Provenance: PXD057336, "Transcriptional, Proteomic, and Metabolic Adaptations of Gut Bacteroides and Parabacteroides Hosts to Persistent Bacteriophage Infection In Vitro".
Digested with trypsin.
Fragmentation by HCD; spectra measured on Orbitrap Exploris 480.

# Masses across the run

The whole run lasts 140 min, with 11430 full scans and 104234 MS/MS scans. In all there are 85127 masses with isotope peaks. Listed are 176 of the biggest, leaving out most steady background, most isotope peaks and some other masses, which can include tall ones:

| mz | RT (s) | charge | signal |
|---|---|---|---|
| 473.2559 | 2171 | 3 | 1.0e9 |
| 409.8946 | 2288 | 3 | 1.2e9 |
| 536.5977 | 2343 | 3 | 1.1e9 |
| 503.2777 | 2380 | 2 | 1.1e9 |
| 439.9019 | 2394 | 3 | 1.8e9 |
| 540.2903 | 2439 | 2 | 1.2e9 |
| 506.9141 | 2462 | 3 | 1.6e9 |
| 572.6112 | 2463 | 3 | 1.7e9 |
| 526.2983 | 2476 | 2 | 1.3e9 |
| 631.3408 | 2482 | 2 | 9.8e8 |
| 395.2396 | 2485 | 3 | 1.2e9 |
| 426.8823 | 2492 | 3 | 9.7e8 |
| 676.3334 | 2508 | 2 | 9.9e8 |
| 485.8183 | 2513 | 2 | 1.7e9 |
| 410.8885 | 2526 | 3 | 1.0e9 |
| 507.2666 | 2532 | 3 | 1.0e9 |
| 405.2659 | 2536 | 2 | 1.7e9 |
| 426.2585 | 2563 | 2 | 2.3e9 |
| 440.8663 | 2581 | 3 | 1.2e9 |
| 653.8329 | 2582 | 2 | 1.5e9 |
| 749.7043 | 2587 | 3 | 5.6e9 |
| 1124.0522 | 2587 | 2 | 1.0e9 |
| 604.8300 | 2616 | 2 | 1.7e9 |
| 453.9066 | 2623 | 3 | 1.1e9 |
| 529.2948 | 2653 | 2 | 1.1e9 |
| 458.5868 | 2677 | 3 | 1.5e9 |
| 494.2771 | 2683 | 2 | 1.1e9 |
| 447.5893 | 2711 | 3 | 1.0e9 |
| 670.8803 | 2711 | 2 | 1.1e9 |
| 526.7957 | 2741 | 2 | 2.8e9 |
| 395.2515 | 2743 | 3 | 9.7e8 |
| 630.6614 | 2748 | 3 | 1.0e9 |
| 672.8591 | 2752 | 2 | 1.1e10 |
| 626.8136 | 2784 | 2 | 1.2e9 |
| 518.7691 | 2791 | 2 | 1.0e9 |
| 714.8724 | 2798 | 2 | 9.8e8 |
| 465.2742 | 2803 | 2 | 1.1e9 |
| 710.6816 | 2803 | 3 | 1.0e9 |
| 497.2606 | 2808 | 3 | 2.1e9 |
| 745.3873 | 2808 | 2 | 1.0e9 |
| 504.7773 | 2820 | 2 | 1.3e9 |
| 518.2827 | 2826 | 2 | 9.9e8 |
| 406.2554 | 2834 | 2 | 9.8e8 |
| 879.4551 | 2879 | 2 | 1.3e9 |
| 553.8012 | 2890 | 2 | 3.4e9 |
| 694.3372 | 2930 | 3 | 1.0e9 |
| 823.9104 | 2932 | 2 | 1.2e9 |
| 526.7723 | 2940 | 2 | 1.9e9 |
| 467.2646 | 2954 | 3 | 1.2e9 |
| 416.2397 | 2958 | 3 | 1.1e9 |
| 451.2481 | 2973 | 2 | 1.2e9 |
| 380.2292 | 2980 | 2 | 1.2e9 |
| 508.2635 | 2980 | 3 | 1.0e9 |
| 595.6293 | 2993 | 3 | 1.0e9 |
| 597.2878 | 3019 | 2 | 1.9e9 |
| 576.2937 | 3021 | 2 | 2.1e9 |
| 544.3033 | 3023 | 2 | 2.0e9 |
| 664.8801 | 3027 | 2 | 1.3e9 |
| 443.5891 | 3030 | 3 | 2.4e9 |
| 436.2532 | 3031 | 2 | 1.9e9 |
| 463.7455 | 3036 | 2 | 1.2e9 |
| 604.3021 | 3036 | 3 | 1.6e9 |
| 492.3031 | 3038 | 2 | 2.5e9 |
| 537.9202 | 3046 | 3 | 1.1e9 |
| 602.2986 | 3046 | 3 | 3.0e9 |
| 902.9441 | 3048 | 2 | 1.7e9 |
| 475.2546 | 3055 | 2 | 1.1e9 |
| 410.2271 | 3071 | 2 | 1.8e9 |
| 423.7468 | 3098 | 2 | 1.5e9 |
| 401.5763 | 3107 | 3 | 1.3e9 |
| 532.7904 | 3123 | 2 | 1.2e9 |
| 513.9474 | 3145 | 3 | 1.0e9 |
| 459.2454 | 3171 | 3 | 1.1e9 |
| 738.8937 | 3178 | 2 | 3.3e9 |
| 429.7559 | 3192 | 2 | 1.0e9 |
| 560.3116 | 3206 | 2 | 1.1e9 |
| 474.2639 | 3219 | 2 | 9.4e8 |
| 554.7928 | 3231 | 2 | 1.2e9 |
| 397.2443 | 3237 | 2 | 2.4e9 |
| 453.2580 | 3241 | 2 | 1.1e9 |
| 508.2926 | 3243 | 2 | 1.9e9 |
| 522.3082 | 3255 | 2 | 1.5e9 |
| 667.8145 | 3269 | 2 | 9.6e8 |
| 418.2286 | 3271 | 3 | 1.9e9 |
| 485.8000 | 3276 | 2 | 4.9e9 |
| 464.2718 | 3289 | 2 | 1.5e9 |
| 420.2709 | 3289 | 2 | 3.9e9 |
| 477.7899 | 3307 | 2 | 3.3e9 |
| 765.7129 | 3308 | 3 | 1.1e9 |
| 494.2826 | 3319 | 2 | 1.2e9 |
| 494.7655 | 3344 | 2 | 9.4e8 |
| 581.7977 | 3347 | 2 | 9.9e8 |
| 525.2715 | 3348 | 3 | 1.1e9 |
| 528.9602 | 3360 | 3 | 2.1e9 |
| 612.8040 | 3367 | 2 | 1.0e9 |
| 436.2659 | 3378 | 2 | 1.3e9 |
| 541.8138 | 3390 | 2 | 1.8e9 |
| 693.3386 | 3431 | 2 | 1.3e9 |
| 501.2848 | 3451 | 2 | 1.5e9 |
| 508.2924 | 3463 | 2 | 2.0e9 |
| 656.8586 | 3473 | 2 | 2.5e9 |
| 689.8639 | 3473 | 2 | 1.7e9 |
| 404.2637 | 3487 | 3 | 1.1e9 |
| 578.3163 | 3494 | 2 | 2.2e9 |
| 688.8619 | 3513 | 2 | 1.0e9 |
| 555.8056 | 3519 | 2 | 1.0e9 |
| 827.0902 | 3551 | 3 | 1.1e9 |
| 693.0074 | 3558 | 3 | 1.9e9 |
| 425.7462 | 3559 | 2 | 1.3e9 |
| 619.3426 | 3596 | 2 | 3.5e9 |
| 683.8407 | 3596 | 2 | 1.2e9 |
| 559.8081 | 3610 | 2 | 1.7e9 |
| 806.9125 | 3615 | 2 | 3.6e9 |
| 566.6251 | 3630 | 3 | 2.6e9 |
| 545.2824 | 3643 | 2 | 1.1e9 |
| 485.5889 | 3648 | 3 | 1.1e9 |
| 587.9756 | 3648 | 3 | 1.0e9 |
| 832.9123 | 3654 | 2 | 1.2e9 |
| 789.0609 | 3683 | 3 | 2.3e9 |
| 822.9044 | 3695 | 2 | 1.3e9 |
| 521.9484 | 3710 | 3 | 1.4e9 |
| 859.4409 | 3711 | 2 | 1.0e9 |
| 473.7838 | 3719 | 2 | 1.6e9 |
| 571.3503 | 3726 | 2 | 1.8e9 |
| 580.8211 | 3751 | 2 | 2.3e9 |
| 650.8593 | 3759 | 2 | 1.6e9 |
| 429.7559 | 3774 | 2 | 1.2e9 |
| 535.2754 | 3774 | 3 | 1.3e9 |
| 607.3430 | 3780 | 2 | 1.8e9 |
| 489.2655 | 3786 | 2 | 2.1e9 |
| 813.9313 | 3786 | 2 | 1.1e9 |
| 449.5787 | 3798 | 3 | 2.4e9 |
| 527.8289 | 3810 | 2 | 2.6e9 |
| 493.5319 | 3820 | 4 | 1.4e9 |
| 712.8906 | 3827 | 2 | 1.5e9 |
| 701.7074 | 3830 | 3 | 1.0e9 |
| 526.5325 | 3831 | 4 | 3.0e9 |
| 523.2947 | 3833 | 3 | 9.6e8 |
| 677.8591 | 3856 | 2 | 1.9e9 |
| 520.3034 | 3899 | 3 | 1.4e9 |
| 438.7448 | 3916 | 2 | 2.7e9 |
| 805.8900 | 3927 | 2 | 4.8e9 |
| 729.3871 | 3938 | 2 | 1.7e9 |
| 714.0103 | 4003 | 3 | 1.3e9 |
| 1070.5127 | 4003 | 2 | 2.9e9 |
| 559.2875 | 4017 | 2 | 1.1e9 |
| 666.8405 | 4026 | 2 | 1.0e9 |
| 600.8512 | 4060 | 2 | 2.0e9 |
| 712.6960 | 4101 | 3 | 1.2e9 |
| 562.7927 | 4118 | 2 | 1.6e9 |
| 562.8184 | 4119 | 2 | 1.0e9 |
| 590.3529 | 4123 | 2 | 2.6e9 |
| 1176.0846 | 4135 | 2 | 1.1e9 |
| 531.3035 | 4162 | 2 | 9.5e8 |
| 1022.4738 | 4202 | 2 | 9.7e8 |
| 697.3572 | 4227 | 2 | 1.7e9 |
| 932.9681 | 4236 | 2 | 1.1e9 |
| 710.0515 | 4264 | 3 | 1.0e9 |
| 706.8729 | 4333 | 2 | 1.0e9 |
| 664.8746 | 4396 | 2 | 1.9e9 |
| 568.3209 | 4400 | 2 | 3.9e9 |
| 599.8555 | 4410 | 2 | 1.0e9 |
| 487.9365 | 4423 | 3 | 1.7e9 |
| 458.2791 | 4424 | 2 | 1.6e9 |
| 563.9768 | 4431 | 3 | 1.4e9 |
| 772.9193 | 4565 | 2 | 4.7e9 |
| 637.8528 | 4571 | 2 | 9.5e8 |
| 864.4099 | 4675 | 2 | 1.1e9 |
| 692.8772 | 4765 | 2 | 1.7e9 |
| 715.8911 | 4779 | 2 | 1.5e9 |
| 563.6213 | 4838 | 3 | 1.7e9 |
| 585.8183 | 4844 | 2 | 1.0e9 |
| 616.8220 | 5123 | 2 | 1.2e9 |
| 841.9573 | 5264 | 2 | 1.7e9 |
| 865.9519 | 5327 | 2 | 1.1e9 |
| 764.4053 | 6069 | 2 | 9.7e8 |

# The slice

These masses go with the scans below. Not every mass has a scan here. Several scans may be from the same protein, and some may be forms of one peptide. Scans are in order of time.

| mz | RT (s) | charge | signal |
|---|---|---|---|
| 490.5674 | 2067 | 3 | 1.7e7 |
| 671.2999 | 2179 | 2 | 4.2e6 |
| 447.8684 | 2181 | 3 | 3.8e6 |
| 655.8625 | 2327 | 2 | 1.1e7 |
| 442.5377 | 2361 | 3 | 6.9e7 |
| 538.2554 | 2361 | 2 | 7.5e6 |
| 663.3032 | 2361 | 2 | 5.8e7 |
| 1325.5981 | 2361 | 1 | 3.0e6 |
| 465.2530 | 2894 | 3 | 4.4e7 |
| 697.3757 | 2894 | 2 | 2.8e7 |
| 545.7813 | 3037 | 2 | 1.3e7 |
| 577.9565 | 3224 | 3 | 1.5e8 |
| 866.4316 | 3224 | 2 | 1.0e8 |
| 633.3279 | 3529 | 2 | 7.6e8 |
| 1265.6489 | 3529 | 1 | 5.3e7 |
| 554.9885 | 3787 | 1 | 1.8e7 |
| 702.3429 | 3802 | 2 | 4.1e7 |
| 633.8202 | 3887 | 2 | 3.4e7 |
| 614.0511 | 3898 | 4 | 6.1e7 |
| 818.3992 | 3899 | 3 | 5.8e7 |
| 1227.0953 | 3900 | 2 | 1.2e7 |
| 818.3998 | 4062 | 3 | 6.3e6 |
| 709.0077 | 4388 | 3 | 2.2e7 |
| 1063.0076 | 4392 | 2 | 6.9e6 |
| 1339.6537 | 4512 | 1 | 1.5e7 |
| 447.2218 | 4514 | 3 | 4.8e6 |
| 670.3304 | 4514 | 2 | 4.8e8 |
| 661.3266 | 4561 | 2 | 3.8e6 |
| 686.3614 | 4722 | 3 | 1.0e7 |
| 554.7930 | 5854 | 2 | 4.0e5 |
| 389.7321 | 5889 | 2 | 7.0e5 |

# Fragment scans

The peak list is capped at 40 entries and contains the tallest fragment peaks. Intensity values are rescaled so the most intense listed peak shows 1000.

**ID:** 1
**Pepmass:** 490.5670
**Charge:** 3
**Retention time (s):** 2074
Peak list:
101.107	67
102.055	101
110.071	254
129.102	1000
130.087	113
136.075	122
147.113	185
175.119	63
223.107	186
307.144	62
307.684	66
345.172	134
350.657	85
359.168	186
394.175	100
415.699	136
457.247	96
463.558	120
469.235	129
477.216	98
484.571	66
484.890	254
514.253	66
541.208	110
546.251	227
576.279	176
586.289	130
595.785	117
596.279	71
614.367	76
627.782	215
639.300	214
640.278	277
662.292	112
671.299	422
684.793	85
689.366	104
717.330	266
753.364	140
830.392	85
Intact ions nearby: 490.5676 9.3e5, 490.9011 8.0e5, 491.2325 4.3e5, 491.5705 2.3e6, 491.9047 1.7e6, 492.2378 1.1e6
Peak assignments:
147.113	y1
307.144	y2
394.175	y3
541.208	y4
640.278	y5
753.364	y6
546.251	y10(2+)
627.782	y11(2+)
671.299	y12(2+)
717.330	b7
359.168	b7(2+)
662.292	b12(2+)
129.102	y1-18
130.087	y1-17
576.279	y5-64
689.366	y6-64
514.253	y10-64(2+)
595.785	y11-64(2+)
639.300	y12-64(2+)
350.657	b7-17(2+)
101.107	a1
469.235	parent-64(3+)
484.890	parent-17(3+)
110.071	Imm-H
136.075	Imm-Y
What it could be:
#1 KSYGGSHIVM(ox)SC(cam)K, probability 99%
Protein: Propionyl-CoA carboxylase beta chain (DW712_15605, A0A139KY64, Bacteroides intestinalis)

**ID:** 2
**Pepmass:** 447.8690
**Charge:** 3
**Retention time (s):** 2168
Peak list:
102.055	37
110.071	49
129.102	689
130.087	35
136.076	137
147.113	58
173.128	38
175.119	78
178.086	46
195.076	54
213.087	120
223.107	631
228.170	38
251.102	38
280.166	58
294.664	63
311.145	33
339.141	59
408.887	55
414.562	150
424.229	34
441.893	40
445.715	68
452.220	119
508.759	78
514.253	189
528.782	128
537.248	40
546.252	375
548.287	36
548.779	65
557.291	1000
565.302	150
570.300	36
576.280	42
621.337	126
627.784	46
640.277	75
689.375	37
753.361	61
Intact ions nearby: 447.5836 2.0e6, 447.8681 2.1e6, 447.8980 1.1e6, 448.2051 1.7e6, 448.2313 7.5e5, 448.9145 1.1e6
Compared with scan 1, this peptide measures about 128.09 Da lighter. The peaks in common include that scan's y1, y5, y6, y10(2+) and y11(2+).
Peak assignments:
147.113	y1
640.277	y5
753.361	y6
445.715	y7(2+)
546.252	y10(2+)
627.784	y11(2+)
251.102	b2
129.102	y1-18
130.087	y1-17
576.280	y5-64
514.253	y10-64(2+)
537.248	y10-18(2+)
223.107	a2
339.141	internal GGSH
110.071	Imm-H
136.076	Imm-Y
What it could be:
#1 SYGGSHIVM(ox)SC(cam)K, probability 99%
Protein: Propionyl-CoA carboxylase beta chain (DW712_15605, A0A139KY64, Bacteroides intestinalis)

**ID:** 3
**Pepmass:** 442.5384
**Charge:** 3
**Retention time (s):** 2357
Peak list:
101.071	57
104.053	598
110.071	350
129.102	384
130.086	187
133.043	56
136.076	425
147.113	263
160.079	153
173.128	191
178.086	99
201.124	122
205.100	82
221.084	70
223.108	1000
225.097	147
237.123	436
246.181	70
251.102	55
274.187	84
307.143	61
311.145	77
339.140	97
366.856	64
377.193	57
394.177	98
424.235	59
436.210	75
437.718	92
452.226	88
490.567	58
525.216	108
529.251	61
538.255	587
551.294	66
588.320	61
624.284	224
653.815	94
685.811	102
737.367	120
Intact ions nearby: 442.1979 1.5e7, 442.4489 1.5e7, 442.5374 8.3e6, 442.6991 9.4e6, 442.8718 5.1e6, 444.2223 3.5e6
Against scan 2, the neutral mass is about 15.99 Da lighter. Shared peaks include scan 2's b2 and y1. Shifted by that mass, divided by the ion's charge: that scan's y5 to 624.284, y6 to 737.367, y7(2+) to 437.718, y10(2+) to 538.255.
Peak assignments:
147.113	y1
307.143	y2
394.177	y3
525.216	y4
624.284	y5
737.367	y6
437.718	y7(2+)
538.255	y10(2+)
251.102	b2
129.102	y1-18
130.086	y1-17
529.251	y10-18(2+)
223.108	a2
225.097	internal SH
339.140	internal GGSH
104.053	Imm-M
110.071	Imm-H
133.043	Imm-C(cam)
136.076	Imm-Y
What it could be:
#1 SYGGSHIVMSC(cam)K, probability 99%
Protein: Propionyl-CoA carboxylase beta chain (DW712_15605, A0A139KY64, Bacteroides intestinalis)

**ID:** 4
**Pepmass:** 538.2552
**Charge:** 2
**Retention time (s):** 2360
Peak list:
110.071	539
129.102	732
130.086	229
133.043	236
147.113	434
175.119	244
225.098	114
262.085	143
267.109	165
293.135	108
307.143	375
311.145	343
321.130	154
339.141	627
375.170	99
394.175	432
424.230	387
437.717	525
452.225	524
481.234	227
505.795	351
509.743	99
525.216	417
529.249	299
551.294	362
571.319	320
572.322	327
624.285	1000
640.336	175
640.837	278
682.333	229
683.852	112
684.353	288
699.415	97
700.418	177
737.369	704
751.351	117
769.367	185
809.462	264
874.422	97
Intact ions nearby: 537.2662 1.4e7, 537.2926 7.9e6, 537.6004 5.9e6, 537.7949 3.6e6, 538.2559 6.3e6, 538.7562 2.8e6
Relative to scan 3, this peptide measures about 250.10 Da lighter. The two peak together, so the shorter may have broken off the longer in the ion source. Recurring here: scan 3's y1, y2, y3, y4, y5, y6 and y7(2+).
Peak assignments:
147.113	y1
307.143	y2
394.175	y3
525.216	y4
624.285	y5
737.369	y6
874.422	y7
437.717	y7(2+)
481.234	y8(2+)
509.743	y9(2+)
339.141	b4
452.225	b5
551.294	b6
682.333	b7
769.367	b8
129.102	y1-18
130.086	y1-17
321.130	b4-18
751.351	b8-18
311.145	a4
424.230	a5
529.249	parent-18(2+)
225.098	internal SH
110.071	Imm-H
133.043	Imm-C(cam)
What it could be:
#1 GGSHIVMSC(cam)K, probability 99%
Protein: Propionyl-CoA carboxylase beta chain (DW712_15605, A0A139KY64, Bacteroides intestinalis)

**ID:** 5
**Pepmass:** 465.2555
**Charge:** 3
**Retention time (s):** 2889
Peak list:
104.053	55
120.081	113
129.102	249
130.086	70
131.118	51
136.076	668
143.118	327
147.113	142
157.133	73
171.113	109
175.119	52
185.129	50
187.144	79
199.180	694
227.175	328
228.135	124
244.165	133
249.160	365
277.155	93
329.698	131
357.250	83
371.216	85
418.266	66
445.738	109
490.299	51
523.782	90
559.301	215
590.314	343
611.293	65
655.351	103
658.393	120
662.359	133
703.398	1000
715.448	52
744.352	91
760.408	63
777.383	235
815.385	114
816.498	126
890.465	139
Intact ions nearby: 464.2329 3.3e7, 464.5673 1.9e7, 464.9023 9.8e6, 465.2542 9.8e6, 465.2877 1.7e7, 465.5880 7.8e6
Peak assignments:
147.113	y1
662.359	y6
777.383	y7
890.465	y8
445.738	y8(2+)
523.782	y10(2+)
559.301	y11(2+)
277.155	b2
129.102	y1-18
130.086	y1-17
249.160	a2
228.135	internal AGV
136.076	Imm-Y
What it could be:
#1 YLAGVLDSNASRK, probability 90%
Protein: Propionyl-CoA carboxylase beta chain (DW712_15605, A0A139KY64, Bacteroides intestinalis)

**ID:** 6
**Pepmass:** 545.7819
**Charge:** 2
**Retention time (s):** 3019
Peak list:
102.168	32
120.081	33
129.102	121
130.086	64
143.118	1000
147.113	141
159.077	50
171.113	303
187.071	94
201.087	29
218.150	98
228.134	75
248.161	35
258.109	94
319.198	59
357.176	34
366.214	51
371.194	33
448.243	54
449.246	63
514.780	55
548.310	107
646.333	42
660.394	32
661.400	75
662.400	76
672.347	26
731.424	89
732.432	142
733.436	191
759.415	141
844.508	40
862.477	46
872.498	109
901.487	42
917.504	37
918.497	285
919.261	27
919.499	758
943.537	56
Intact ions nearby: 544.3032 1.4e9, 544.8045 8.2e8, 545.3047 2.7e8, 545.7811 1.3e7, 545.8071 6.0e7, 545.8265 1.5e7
Peak assignments: none made
What it could be: unassigned
Seems to contain ions of: AVGEAIVEATK (2+, m/z 544.30): y1 147.113, b2 171.113, b3 228.134, y2 248.161, y3 319.198, b4 357.176, y4 448.243, y6 660.394

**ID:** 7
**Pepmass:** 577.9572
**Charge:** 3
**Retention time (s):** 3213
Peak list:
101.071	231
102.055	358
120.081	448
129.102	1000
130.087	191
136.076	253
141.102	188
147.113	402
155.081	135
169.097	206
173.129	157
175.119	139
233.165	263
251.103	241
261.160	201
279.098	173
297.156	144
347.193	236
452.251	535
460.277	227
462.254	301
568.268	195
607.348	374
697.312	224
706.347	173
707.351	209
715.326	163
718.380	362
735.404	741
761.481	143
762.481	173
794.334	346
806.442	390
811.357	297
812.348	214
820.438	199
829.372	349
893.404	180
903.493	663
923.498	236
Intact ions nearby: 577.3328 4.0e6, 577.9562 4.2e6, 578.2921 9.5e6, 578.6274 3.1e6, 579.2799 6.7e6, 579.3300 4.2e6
Peak assignments:
147.113	y1
347.193	y3
460.277	y4
607.348	y5
735.404	y6
806.442	y7
903.493	y8
452.251	y8(2+)
715.326	b6
829.372	b7
129.102	y1-18
130.087	y1-17
718.380	y6-17
568.268	b5-18
697.312	b6-18
811.357	b7-18
812.348	b7-17
102.055	a1
141.102	internal PA-28
169.097	internal PA
233.165	internal FL-28
261.160	internal FL
297.156	internal PAQ
101.071	Imm-Q
120.081	Imm-F
What it could be:
#1 EAKEQENPAQFLAEK, probability 99%
Protein: Propionyl-CoA carboxylase beta chain (DW712_15605, A0A139KY64, Bacteroides intestinalis)

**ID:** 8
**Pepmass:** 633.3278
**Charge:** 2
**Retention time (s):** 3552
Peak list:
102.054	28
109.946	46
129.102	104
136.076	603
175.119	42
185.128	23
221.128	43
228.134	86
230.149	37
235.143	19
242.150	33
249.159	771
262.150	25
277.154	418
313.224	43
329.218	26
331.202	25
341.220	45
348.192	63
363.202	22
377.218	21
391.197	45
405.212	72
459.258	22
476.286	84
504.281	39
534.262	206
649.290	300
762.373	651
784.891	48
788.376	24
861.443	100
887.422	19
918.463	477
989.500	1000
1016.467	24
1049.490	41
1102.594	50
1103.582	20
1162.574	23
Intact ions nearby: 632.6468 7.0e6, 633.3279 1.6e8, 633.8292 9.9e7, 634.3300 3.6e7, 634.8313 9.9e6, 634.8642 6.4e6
Compared with scan 5, this peptide measures about 128.10 Da lighter. The peaks in common include scan 5's b2. Moved by the same mass: scan 5's y6 to 534.262 (y5 here), y7 to 649.290 (y6 here), y8 to 762.373 (y7 here).
Peak assignments:
175.119	y1
262.150	y2
534.262	y5
649.290	y6
762.373	y7
861.443	y8
918.463	y9
989.500	y10
1102.594	y11
277.154	b2
348.192	b3
405.212	b4
504.281	b5
249.159	a2
377.218	a4
476.286	a5
185.128	internal LA
228.134	internal AGV
242.150	internal LAG
341.220	internal LAGV
136.076	Imm-Y
What it could be:
#1 YLAGVLDSNASR, probability 99%
Protein: Propionyl-CoA carboxylase beta chain (DW712_15605, A0A139KY64, Bacteroides intestinalis)

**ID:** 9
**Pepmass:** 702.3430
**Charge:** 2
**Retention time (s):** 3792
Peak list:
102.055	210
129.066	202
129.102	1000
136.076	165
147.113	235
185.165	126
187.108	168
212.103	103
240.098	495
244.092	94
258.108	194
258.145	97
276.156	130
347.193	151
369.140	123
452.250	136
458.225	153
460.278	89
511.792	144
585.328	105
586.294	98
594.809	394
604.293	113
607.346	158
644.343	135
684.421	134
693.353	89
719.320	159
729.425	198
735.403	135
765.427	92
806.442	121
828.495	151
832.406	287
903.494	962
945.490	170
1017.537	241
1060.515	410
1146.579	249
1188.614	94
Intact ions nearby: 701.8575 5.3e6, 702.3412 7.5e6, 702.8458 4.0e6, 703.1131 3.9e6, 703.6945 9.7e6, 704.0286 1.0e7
Relative to scan 7, this peptide measures about 328.18 Da lighter. Shared peaks include that scan's y1, y3, y4, y5, y6, y7, y8 and y8(2+).
Peak assignments:
147.113	y1
276.156	y2
347.193	y3
460.278	y4
607.346	y5
735.403	y6
806.442	y7
903.494	y8
452.250	y8(2+)
1017.537	y9
1146.579	y10
258.108	b2
129.102	y1-18
258.145	y2-18
240.098	b2-18
369.140	b3-18
102.055	a1
212.103	internal NP
244.092	internal EN
What it could be:
#1 EQENPAQFLAEK, probability 99%
Protein: Propionyl-CoA carboxylase beta chain (DW712_15605, A0A139KY64, Bacteroides intestinalis)
Likely interfering peptide: DVKDILDEAQEK (2+, m/z 701.86): b4 458.225, y5 604.293, y6 719.320, y7 832.406, y8 945.490, y9 1060.515, y10 1188.614

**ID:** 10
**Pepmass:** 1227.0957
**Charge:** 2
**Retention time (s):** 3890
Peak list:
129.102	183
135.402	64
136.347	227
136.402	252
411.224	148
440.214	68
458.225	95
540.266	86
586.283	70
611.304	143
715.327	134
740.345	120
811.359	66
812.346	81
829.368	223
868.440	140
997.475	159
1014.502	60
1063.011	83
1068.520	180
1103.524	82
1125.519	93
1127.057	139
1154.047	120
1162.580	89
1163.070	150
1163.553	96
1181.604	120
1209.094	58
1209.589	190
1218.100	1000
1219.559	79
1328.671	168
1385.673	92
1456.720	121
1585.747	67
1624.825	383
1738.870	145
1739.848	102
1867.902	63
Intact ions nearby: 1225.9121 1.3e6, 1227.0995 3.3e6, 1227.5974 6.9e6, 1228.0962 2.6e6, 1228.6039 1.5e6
Against scan 7, this peptide measures about 721.33 Da heavier. Recurring here: scan 7's b6 and b7. Moved by the same mass: scan 7's y1 to 868.440 (y7 here), y3 to 1068.520 (y9 here), y4 to 1181.604 (y10 here), y5 to 1328.671 (y11 here), y8 to 1624.825 (y14 here).
Peak assignments:
411.224	y3
540.266	y4
611.304	y5
740.345	y6
868.440	y7
1068.520	y9
1181.604	y10
1328.671	y11
1624.825	y14
1738.870	y15
1867.902	y16
1063.011	y18(2+)
1127.057	y19(2+)
1162.580	y20(2+)
458.225	b4
586.283	b5
715.327	b6
829.368	b7
1125.519	b10
1385.673	b12
1456.720	b13
1585.747	b14
1103.524	b19(2+)
1154.047	b20(2+)
129.102	y1-18
440.214	b4-18
811.359	b7-18
812.346	b7-17
1218.100	parent-18(2+)
What it could be:
#1 EAKEQENPAQFLAEKEAEYTK, probability 99%
Protein: Propionyl-CoA carboxylase beta chain (DW712_15605, A0A139KY64, Bacteroides intestinalis)

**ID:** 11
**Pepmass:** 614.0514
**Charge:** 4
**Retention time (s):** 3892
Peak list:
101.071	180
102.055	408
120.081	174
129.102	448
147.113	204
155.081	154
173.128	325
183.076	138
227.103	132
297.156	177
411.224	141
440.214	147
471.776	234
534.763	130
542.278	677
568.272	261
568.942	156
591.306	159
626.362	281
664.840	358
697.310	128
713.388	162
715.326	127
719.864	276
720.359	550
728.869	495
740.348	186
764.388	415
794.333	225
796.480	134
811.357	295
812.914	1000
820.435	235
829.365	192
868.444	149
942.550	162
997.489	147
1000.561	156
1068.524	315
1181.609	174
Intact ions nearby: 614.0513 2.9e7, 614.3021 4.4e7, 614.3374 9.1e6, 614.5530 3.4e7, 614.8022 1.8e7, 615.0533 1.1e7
The same neutral mass as scan 10, at another charge and at about the same time. Recurring here: that scan's b6, b7, y3, y6, y7, y9 and y10.
Peak assignments:
147.113	y1
411.224	y3
740.348	y6
868.444	y7
997.489	y8
1068.524	y9
534.763	y9(2+)
1181.609	y10
591.306	y10(2+)
664.840	y11(2+)
764.388	y13(2+)
812.914	y14(2+)
542.278	y14(3+)
715.326	b6
829.365	b7
129.102	y1-18
720.359	y12-17(2+)
183.076	b2-18
440.214	b4-18
568.272	b5-18
697.310	b6-18
811.357	b7-18
102.055	a1
297.156	internal PAQ
101.071	Imm-Q
120.081	Imm-F
What it could be:
#1 EAKEQENPAQFLAEKEAEYTK, probability 99%
Protein: Propionyl-CoA carboxylase beta chain (DW712_15605, A0A139KY64, Bacteroides intestinalis)

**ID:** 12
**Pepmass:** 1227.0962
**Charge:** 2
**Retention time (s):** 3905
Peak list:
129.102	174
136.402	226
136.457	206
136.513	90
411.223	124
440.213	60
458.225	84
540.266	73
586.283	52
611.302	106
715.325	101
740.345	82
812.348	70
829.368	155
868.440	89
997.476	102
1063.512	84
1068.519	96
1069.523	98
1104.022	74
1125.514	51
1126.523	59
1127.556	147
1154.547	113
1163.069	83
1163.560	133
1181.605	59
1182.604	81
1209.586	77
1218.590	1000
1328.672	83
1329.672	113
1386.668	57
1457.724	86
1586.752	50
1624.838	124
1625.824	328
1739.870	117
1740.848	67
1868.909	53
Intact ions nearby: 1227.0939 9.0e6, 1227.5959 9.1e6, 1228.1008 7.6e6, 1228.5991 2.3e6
Same precursor as scan 10 and at about the same time. Recurring here: that scan's y3, y4, y5, y6, y7, y9, y10 and y11.
Peak assignments:
411.223	y3
540.266	y4
611.302	y5
740.345	y6
868.440	y7
1068.519	y9
1181.605	y10
1328.672	y11
458.225	b4
586.283	b5
715.325	b6
829.368	b7
1125.514	b10
129.102	y1-18
440.213	b4-18
812.348	b7-17
1218.590	parent-17(2+)
1069.523	y9 iso1
1126.523	b10 iso1
1182.604	y10 iso1
1329.672	y11 iso1
What it could be:
#1 EAKEQENPAQFLAEKEAEYTK, probability 99%
Protein: Propionyl-CoA carboxylase beta chain (DW712_15605, A0A139KY64, Bacteroides intestinalis)

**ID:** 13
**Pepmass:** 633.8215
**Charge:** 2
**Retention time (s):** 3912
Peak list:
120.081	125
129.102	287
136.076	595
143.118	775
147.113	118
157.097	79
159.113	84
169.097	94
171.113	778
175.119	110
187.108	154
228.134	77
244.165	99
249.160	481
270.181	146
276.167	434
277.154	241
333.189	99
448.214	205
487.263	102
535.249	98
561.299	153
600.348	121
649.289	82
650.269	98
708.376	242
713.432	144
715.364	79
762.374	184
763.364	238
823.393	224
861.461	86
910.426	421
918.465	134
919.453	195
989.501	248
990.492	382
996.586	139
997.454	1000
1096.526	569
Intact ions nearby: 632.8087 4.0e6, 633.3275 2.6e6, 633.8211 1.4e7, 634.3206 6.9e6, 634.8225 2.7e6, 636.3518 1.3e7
Relative to scan 8, this peptide measures about 0.99 Da heavier. Recurring here: scan 8's b2 and y1. Moved by the same mass: that scan's y5 to 535.249, y6 to 650.269, y7 to 763.364, y9 to 919.453, y10 to 990.492.
Peak assignments:
175.119	y1
333.189	y3
448.214	y4
535.249	y5
650.269	y6
763.364	y7
919.453	y9
990.492	y10
277.154	b2
249.160	a2
228.134	internal AGV
270.181	internal GVL
136.076	Imm-Y
What it could be:
#1 YLAGVLDSN(deam)ASR, probability 98%
Protein: Propionyl-CoA carboxylase beta chain (DW712_15605, A0A139KY64, Bacteroides intestinalis)

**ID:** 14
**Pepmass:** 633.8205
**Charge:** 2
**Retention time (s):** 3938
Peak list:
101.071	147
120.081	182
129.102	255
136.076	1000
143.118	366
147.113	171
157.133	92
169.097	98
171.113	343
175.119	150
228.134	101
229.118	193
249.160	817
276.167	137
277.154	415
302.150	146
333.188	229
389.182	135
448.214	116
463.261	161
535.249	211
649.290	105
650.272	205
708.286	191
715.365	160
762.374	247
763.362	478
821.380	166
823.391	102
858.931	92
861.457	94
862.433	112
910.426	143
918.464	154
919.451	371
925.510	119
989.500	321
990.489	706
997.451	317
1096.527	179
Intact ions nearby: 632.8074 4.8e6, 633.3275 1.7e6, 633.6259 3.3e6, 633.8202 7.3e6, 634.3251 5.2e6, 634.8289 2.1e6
The same precursor as scan 13 and at about the same time. Shared peaks include that scan's y1, y3, y4, y5, y6, y7, y9 and y10.
Peak assignments:
175.119	y1
333.188	y3
448.214	y4
535.249	y5
650.272	y6
763.362	y7
862.433	y8
919.451	y9
990.489	y10
277.154	b2
249.160	a2
228.134	internal AGV
229.118	internal LD
136.076	Imm-Y
What it could be:
#1 YLAGVLDSN(deam)ASR, probability 99%
Protein: Propionyl-CoA carboxylase beta chain (DW712_15605, A0A139KY64, Bacteroides intestinalis)

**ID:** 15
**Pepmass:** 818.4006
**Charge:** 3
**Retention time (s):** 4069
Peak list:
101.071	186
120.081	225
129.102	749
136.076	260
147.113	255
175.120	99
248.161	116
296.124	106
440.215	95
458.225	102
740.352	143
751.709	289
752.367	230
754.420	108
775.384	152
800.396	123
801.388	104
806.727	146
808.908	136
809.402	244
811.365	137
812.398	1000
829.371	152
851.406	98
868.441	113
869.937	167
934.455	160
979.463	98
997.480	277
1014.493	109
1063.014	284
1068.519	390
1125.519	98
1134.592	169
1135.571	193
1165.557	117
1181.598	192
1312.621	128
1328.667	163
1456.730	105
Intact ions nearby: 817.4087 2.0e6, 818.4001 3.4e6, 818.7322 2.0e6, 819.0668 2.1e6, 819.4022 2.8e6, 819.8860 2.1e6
Same neutral mass as scan 12, in a different charge state, but 3 min later. Shared peaks include scan 12's b4, b7, b10, y6, y7, y9, y10 and y11.
Peak assignments:
147.113	y1
248.161	y2
740.352	y6
868.441	y7
997.480	y8
1068.519	y9
1181.598	y10
1328.667	y11
869.937	y15(2+)
934.455	y16(2+)
1063.014	y18(2+)
751.709	y19(3+)
775.384	y20(3+)
458.225	b4
829.371	b7
1125.519	b10
1456.730	b13
129.102	y1-18
851.406	y7-17
440.215	b4-18
811.365	b7-18
979.463	b9-18
812.398	parent-18(3+)
101.071	Imm-Q
120.081	Imm-F
136.076	Imm-Y
What it could be:
#1 EAKEQENPAQFLAEKEAEYTK, probability 99%
Protein: Propionyl-CoA carboxylase beta chain (DW712_15605, A0A139KY64, Bacteroides intestinalis)

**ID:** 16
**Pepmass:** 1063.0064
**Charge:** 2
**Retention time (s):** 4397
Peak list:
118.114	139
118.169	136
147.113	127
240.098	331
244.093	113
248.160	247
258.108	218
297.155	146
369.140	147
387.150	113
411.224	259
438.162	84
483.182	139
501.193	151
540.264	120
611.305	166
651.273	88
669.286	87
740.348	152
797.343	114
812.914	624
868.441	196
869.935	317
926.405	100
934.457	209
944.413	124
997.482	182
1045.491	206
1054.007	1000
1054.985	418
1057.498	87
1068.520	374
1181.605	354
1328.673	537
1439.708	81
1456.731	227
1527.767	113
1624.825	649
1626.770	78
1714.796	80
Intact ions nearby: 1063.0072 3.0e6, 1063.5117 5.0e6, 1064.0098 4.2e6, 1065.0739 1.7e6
Compared with scan 11, this peptide measures about 328.18 Da lighter. The peaks in common include scan 11's y1, y3, y6, y7, y8, y9, y10 and y14(2+). Moved by the same mass: scan 11's b6 to 387.150 (b3 here), b7 to 501.193 (b4 here).
Peak assignments:
147.113	y1
248.160	y2
411.224	y3
540.264	y4
611.305	y5
740.348	y6
868.441	y7
997.482	y8
1068.520	y9
1181.605	y10
1328.673	y11
1456.731	y12
1527.767	y13
1624.825	y14
812.914	y14(2+)
869.935	y15(2+)
934.457	y16(2+)
258.108	b2
387.150	b3
501.193	b4
669.286	b6
797.343	b7
944.413	b8
1057.498	b9
1714.796	b15
1439.708	y12-17
240.098	b2-18
369.140	b3-18
483.182	b4-18
651.273	b6-18
926.405	b8-18
1054.007	parent-18(2+)
244.093	internal EN
297.155	internal PAQ
What it could be:
#1 EQENPAQFLAEKEAEYTK, probability 99%
Protein: Propionyl-CoA carboxylase beta chain (DW712_15605, A0A139KY64, Bacteroides intestinalis)

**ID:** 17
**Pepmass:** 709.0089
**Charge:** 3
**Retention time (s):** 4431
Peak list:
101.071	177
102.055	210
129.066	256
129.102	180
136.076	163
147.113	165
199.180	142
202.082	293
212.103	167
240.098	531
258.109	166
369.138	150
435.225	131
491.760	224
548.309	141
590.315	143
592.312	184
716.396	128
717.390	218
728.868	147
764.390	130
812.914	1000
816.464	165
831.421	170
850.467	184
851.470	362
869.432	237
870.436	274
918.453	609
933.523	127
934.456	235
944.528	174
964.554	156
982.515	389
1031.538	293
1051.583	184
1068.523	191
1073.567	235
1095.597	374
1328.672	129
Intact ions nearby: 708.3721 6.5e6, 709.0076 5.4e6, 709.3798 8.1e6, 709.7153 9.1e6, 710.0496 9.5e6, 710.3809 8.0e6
The same neutral mass as scan 16, at another charge. Recurring here: that scan's b2, y1, y9, y11, y14(2+) and y16(2+).
Peak assignments:
147.113	y1
1068.523	y9
1328.672	y11
728.868	y12(2+)
764.390	y13(2+)
812.914	y14(2+)
934.456	y16(2+)
258.109	b2
129.102	y1-18
240.098	b2-18
369.138	b3-18
102.055	a1
101.071	Imm-Q
136.076	Imm-Y
What it could be:
#1 EQENPAQFLAEKEAEYTK, probability 90%
Protein: Propionyl-CoA carboxylase beta chain (DW712_15605, A0A139KY64, Bacteroides intestinalis)

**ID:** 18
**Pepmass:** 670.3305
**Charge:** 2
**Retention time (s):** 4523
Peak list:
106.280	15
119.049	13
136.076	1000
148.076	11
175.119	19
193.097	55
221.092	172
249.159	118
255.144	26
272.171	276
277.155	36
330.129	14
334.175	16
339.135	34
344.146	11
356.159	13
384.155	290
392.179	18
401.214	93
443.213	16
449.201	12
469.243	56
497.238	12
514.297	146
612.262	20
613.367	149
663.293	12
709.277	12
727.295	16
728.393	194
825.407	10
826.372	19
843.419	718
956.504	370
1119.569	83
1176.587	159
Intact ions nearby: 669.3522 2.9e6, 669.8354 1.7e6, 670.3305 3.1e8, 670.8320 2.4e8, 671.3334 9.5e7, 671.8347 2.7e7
Peak assignments:
175.119	y1
272.171	y2
401.214	y3
514.297	y4
613.367	y5
728.393	y6
843.419	y7
956.504	y8
1119.569	y9
1176.587	y10
221.092	b2
384.155	b3
497.238	b4
612.262	b5
727.295	b6
255.144	y2-17
825.407	y7-18
709.277	b6-18
193.097	a2
356.159	a3
469.243	a4
249.159	internal YI-28
277.155	internal YI
330.129	internal DDV
334.175	internal GYI
344.146	internal IDD
392.179	internal YID
443.213	internal IDDV
449.201	internal GYID
136.076	Imm-Y
What it could be:
#1 YGYIDDVIEPR, probability 99%
Protein: Propionyl-CoA carboxylase beta chain (DW712_15605, A0A139KY64, Bacteroides intestinalis)

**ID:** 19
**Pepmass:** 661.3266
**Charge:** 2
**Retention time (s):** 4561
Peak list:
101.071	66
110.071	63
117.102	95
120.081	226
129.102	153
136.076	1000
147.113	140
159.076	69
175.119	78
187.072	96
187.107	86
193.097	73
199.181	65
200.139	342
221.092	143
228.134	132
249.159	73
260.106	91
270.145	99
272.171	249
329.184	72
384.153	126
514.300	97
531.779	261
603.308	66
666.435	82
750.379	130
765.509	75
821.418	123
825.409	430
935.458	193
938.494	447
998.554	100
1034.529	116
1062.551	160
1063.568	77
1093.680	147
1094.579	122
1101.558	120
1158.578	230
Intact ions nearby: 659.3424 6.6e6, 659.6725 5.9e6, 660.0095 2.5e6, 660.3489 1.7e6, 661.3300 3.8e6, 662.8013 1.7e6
Peak assignments:
175.119	y1
272.171	y2
514.300	y4
825.409	y7
938.494	y8
1101.558	y9
1158.578	y10
221.092	b2
384.153	b3
193.097	a2
136.076	Imm-Y
What it could be:
#1 YGYID(-h2o)DVIEPR, probability 45%
#2 YGYIDD(-h2o)VIEPR, probability 40%
#3 other, probability 15%
Protein: Propionyl-CoA carboxylase beta chain (DW712_15605, A0A139KY64, Bacteroides intestinalis)

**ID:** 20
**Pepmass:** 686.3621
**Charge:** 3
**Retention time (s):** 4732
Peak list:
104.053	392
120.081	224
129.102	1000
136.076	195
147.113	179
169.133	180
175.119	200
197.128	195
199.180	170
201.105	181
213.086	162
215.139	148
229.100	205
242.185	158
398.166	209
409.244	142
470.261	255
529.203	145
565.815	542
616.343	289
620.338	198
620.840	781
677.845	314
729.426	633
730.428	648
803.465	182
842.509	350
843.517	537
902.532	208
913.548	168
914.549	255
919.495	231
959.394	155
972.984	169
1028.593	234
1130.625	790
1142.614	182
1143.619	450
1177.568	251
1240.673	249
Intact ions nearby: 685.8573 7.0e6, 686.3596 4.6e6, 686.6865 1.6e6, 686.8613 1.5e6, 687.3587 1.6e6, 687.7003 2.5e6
Peak assignments:
147.113	y1
129.102	y1-18
136.076	Imm-Y
What it could be:
#1 IGNGVNIQDGSVLHTLYEK, probability 60%
#2 other, probability 40%
Protein: Bacterial transferase hexapeptide repeat protein (HMPREF2531_03433, A0A139L2V4, Bacteroides intestinalis), if the peptide is right
Likely interfering peptide: MPDNAIIQEIAR (2+, m/z 685.86): y1 175.119, b2 229.100, y5 616.343, y6 729.426, y7 842.509, y8 913.548, y10 1142.614

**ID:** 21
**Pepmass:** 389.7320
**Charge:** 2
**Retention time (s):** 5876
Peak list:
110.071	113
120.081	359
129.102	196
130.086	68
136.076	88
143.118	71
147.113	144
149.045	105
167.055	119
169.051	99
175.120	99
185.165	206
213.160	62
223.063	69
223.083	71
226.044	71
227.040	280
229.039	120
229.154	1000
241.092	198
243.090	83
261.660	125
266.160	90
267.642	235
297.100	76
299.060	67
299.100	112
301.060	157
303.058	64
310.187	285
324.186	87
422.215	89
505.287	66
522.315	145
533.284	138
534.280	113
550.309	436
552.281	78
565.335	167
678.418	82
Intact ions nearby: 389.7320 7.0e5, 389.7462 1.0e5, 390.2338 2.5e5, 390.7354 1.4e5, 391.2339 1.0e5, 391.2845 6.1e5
Peak assignments:
229.154	y2
266.160	b2
550.309	b5
324.186	b6(2+)
533.284	b5-17
522.315	a5
422.215	internal HGNI
110.071	Imm-H
What it could be:
#1 KHGNIPL, probability 95%
Protein: Propionyl-CoA carboxylase beta chain (DW712_15605, A0A139KY64, Bacteroides intestinalis)

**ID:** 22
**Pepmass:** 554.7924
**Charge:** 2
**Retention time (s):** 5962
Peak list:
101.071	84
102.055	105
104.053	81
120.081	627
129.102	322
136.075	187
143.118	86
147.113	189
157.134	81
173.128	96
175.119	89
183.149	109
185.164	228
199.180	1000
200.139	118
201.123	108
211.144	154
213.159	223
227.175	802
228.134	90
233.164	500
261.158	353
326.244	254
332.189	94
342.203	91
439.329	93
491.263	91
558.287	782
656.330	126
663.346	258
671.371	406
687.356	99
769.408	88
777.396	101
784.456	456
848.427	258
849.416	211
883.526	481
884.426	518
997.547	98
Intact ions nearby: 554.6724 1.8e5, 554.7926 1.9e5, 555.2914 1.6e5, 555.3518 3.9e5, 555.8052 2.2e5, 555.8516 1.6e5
Peak assignments:
147.113	y1
663.346	y6
777.396	y7
848.427	y8
261.158	b2
129.102	y1-18
200.139	y2-18
201.123	y2-17
233.164	a2
120.081	Imm-F
136.075	Imm-Y
What it could be:
#1 LFANPYNAAK, probability 90%
Protein: Propionyl-CoA carboxylase beta chain (DW712_15605, A0A139KY64, Bacteroides intestinalis)
Likely interfering peptide: LLVILPEANK (2+, m/z 555.35): b2 227.175, b3 326.244, b4 439.329, y5 558.287, y6 671.371, y7 784.456, y8 883.526

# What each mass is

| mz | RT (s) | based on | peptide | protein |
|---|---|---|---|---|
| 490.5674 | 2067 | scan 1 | KSYGGSHIVM(ox)SC(cam)K | Propionyl-CoA carboxylase beta chain (A0A139KY64) |
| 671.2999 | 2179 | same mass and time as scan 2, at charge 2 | SYGGSHIVM(ox)SC(cam)K | Propionyl-CoA carboxylase beta chain (A0A139KY64) |
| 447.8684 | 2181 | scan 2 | SYGGSHIVM(ox)SC(cam)K | Propionyl-CoA carboxylase beta chain (A0A139KY64) |
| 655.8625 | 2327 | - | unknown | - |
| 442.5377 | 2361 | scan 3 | SYGGSHIVMSC(cam)K | Propionyl-CoA carboxylase beta chain (A0A139KY64) |
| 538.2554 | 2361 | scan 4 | GGSHIVMSC(cam)K | Propionyl-CoA carboxylase beta chain (A0A139KY64) |
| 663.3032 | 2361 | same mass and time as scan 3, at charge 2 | SYGGSHIVMSC(cam)K | Propionyl-CoA carboxylase beta chain (A0A139KY64) |
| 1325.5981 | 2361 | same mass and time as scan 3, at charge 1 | SYGGSHIVMSC(cam)K | Propionyl-CoA carboxylase beta chain (A0A139KY64) |
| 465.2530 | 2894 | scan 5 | YLAGVLDSNASRK | Propionyl-CoA carboxylase beta chain (A0A139KY64) |
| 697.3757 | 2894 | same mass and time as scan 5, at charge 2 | YLAGVLDSNASRK | Propionyl-CoA carboxylase beta chain (A0A139KY64) |
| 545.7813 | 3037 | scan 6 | unknown | - |
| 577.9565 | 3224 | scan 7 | EAKEQENPAQFLAEK | Propionyl-CoA carboxylase beta chain (A0A139KY64) |
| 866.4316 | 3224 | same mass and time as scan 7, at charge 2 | EAKEQENPAQFLAEK | Propionyl-CoA carboxylase beta chain (A0A139KY64) |
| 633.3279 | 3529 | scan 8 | YLAGVLDSNASR | Propionyl-CoA carboxylase beta chain (A0A139KY64) |
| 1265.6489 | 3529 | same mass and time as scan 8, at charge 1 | YLAGVLDSNASR | Propionyl-CoA carboxylase beta chain (A0A139KY64) |
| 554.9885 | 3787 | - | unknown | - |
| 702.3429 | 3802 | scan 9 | EQENPAQFLAEK | Propionyl-CoA carboxylase beta chain (A0A139KY64) |
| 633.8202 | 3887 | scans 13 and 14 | YLAGVLDSN(deam)ASR | Propionyl-CoA carboxylase beta chain (A0A139KY64) |
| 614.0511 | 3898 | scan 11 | EAKEQENPAQFLAEKEAEYTK | Propionyl-CoA carboxylase beta chain (A0A139KY64) |
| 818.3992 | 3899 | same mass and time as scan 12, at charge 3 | EAKEQENPAQFLAEKEAEYTK | Propionyl-CoA carboxylase beta chain (A0A139KY64) |
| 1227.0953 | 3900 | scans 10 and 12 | EAKEQENPAQFLAEKEAEYTK | Propionyl-CoA carboxylase beta chain (A0A139KY64) |
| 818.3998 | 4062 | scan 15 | EAKEQENPAQFLAEKEAEYTK | Propionyl-CoA carboxylase beta chain (A0A139KY64) |
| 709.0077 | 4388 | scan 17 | EQENPAQFLAEKEAEYTK | Propionyl-CoA carboxylase beta chain (A0A139KY64) |
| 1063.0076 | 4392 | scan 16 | EQENPAQFLAEKEAEYTK | Propionyl-CoA carboxylase beta chain (A0A139KY64) |
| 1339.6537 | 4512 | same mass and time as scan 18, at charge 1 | YGYIDDVIEPR | Propionyl-CoA carboxylase beta chain (A0A139KY64) |
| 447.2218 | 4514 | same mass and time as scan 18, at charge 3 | YGYIDDVIEPR | Propionyl-CoA carboxylase beta chain (A0A139KY64) |
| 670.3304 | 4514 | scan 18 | YGYIDDVIEPR | Propionyl-CoA carboxylase beta chain (A0A139KY64) |
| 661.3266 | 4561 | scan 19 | YGYID(-h2o)DVIEPR (site uncertain) | Propionyl-CoA carboxylase beta chain (A0A139KY64) |
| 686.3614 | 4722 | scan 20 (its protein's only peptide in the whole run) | IGNGVNIQDGSVLHTLYEK (uncertain) | Bacterial transferase hexapeptide repeat protein (A0A139L2V4), if the peptide is right (rests on one peptide) |
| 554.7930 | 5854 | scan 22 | LFANPYNAAK | Propionyl-CoA carboxylase beta chain (A0A139KY64) |
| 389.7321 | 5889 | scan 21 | KHGNIPL | Propionyl-CoA carboxylase beta chain (A0A139KY64) |

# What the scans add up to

- Scans 1, 2, 3, 4, 5, 7, 8, 9, 10, 11, 12, 13, 14, 15, 16, 17, 18, 19, 21 and 22: 12 peptides of Propionyl-CoA carboxylase beta chain (DW712_15605, A0A139KY64, Bacteroides intestinalis). These scans cover residues 331-343, 403-415, 446-487 and 511-517 of its 517 residues.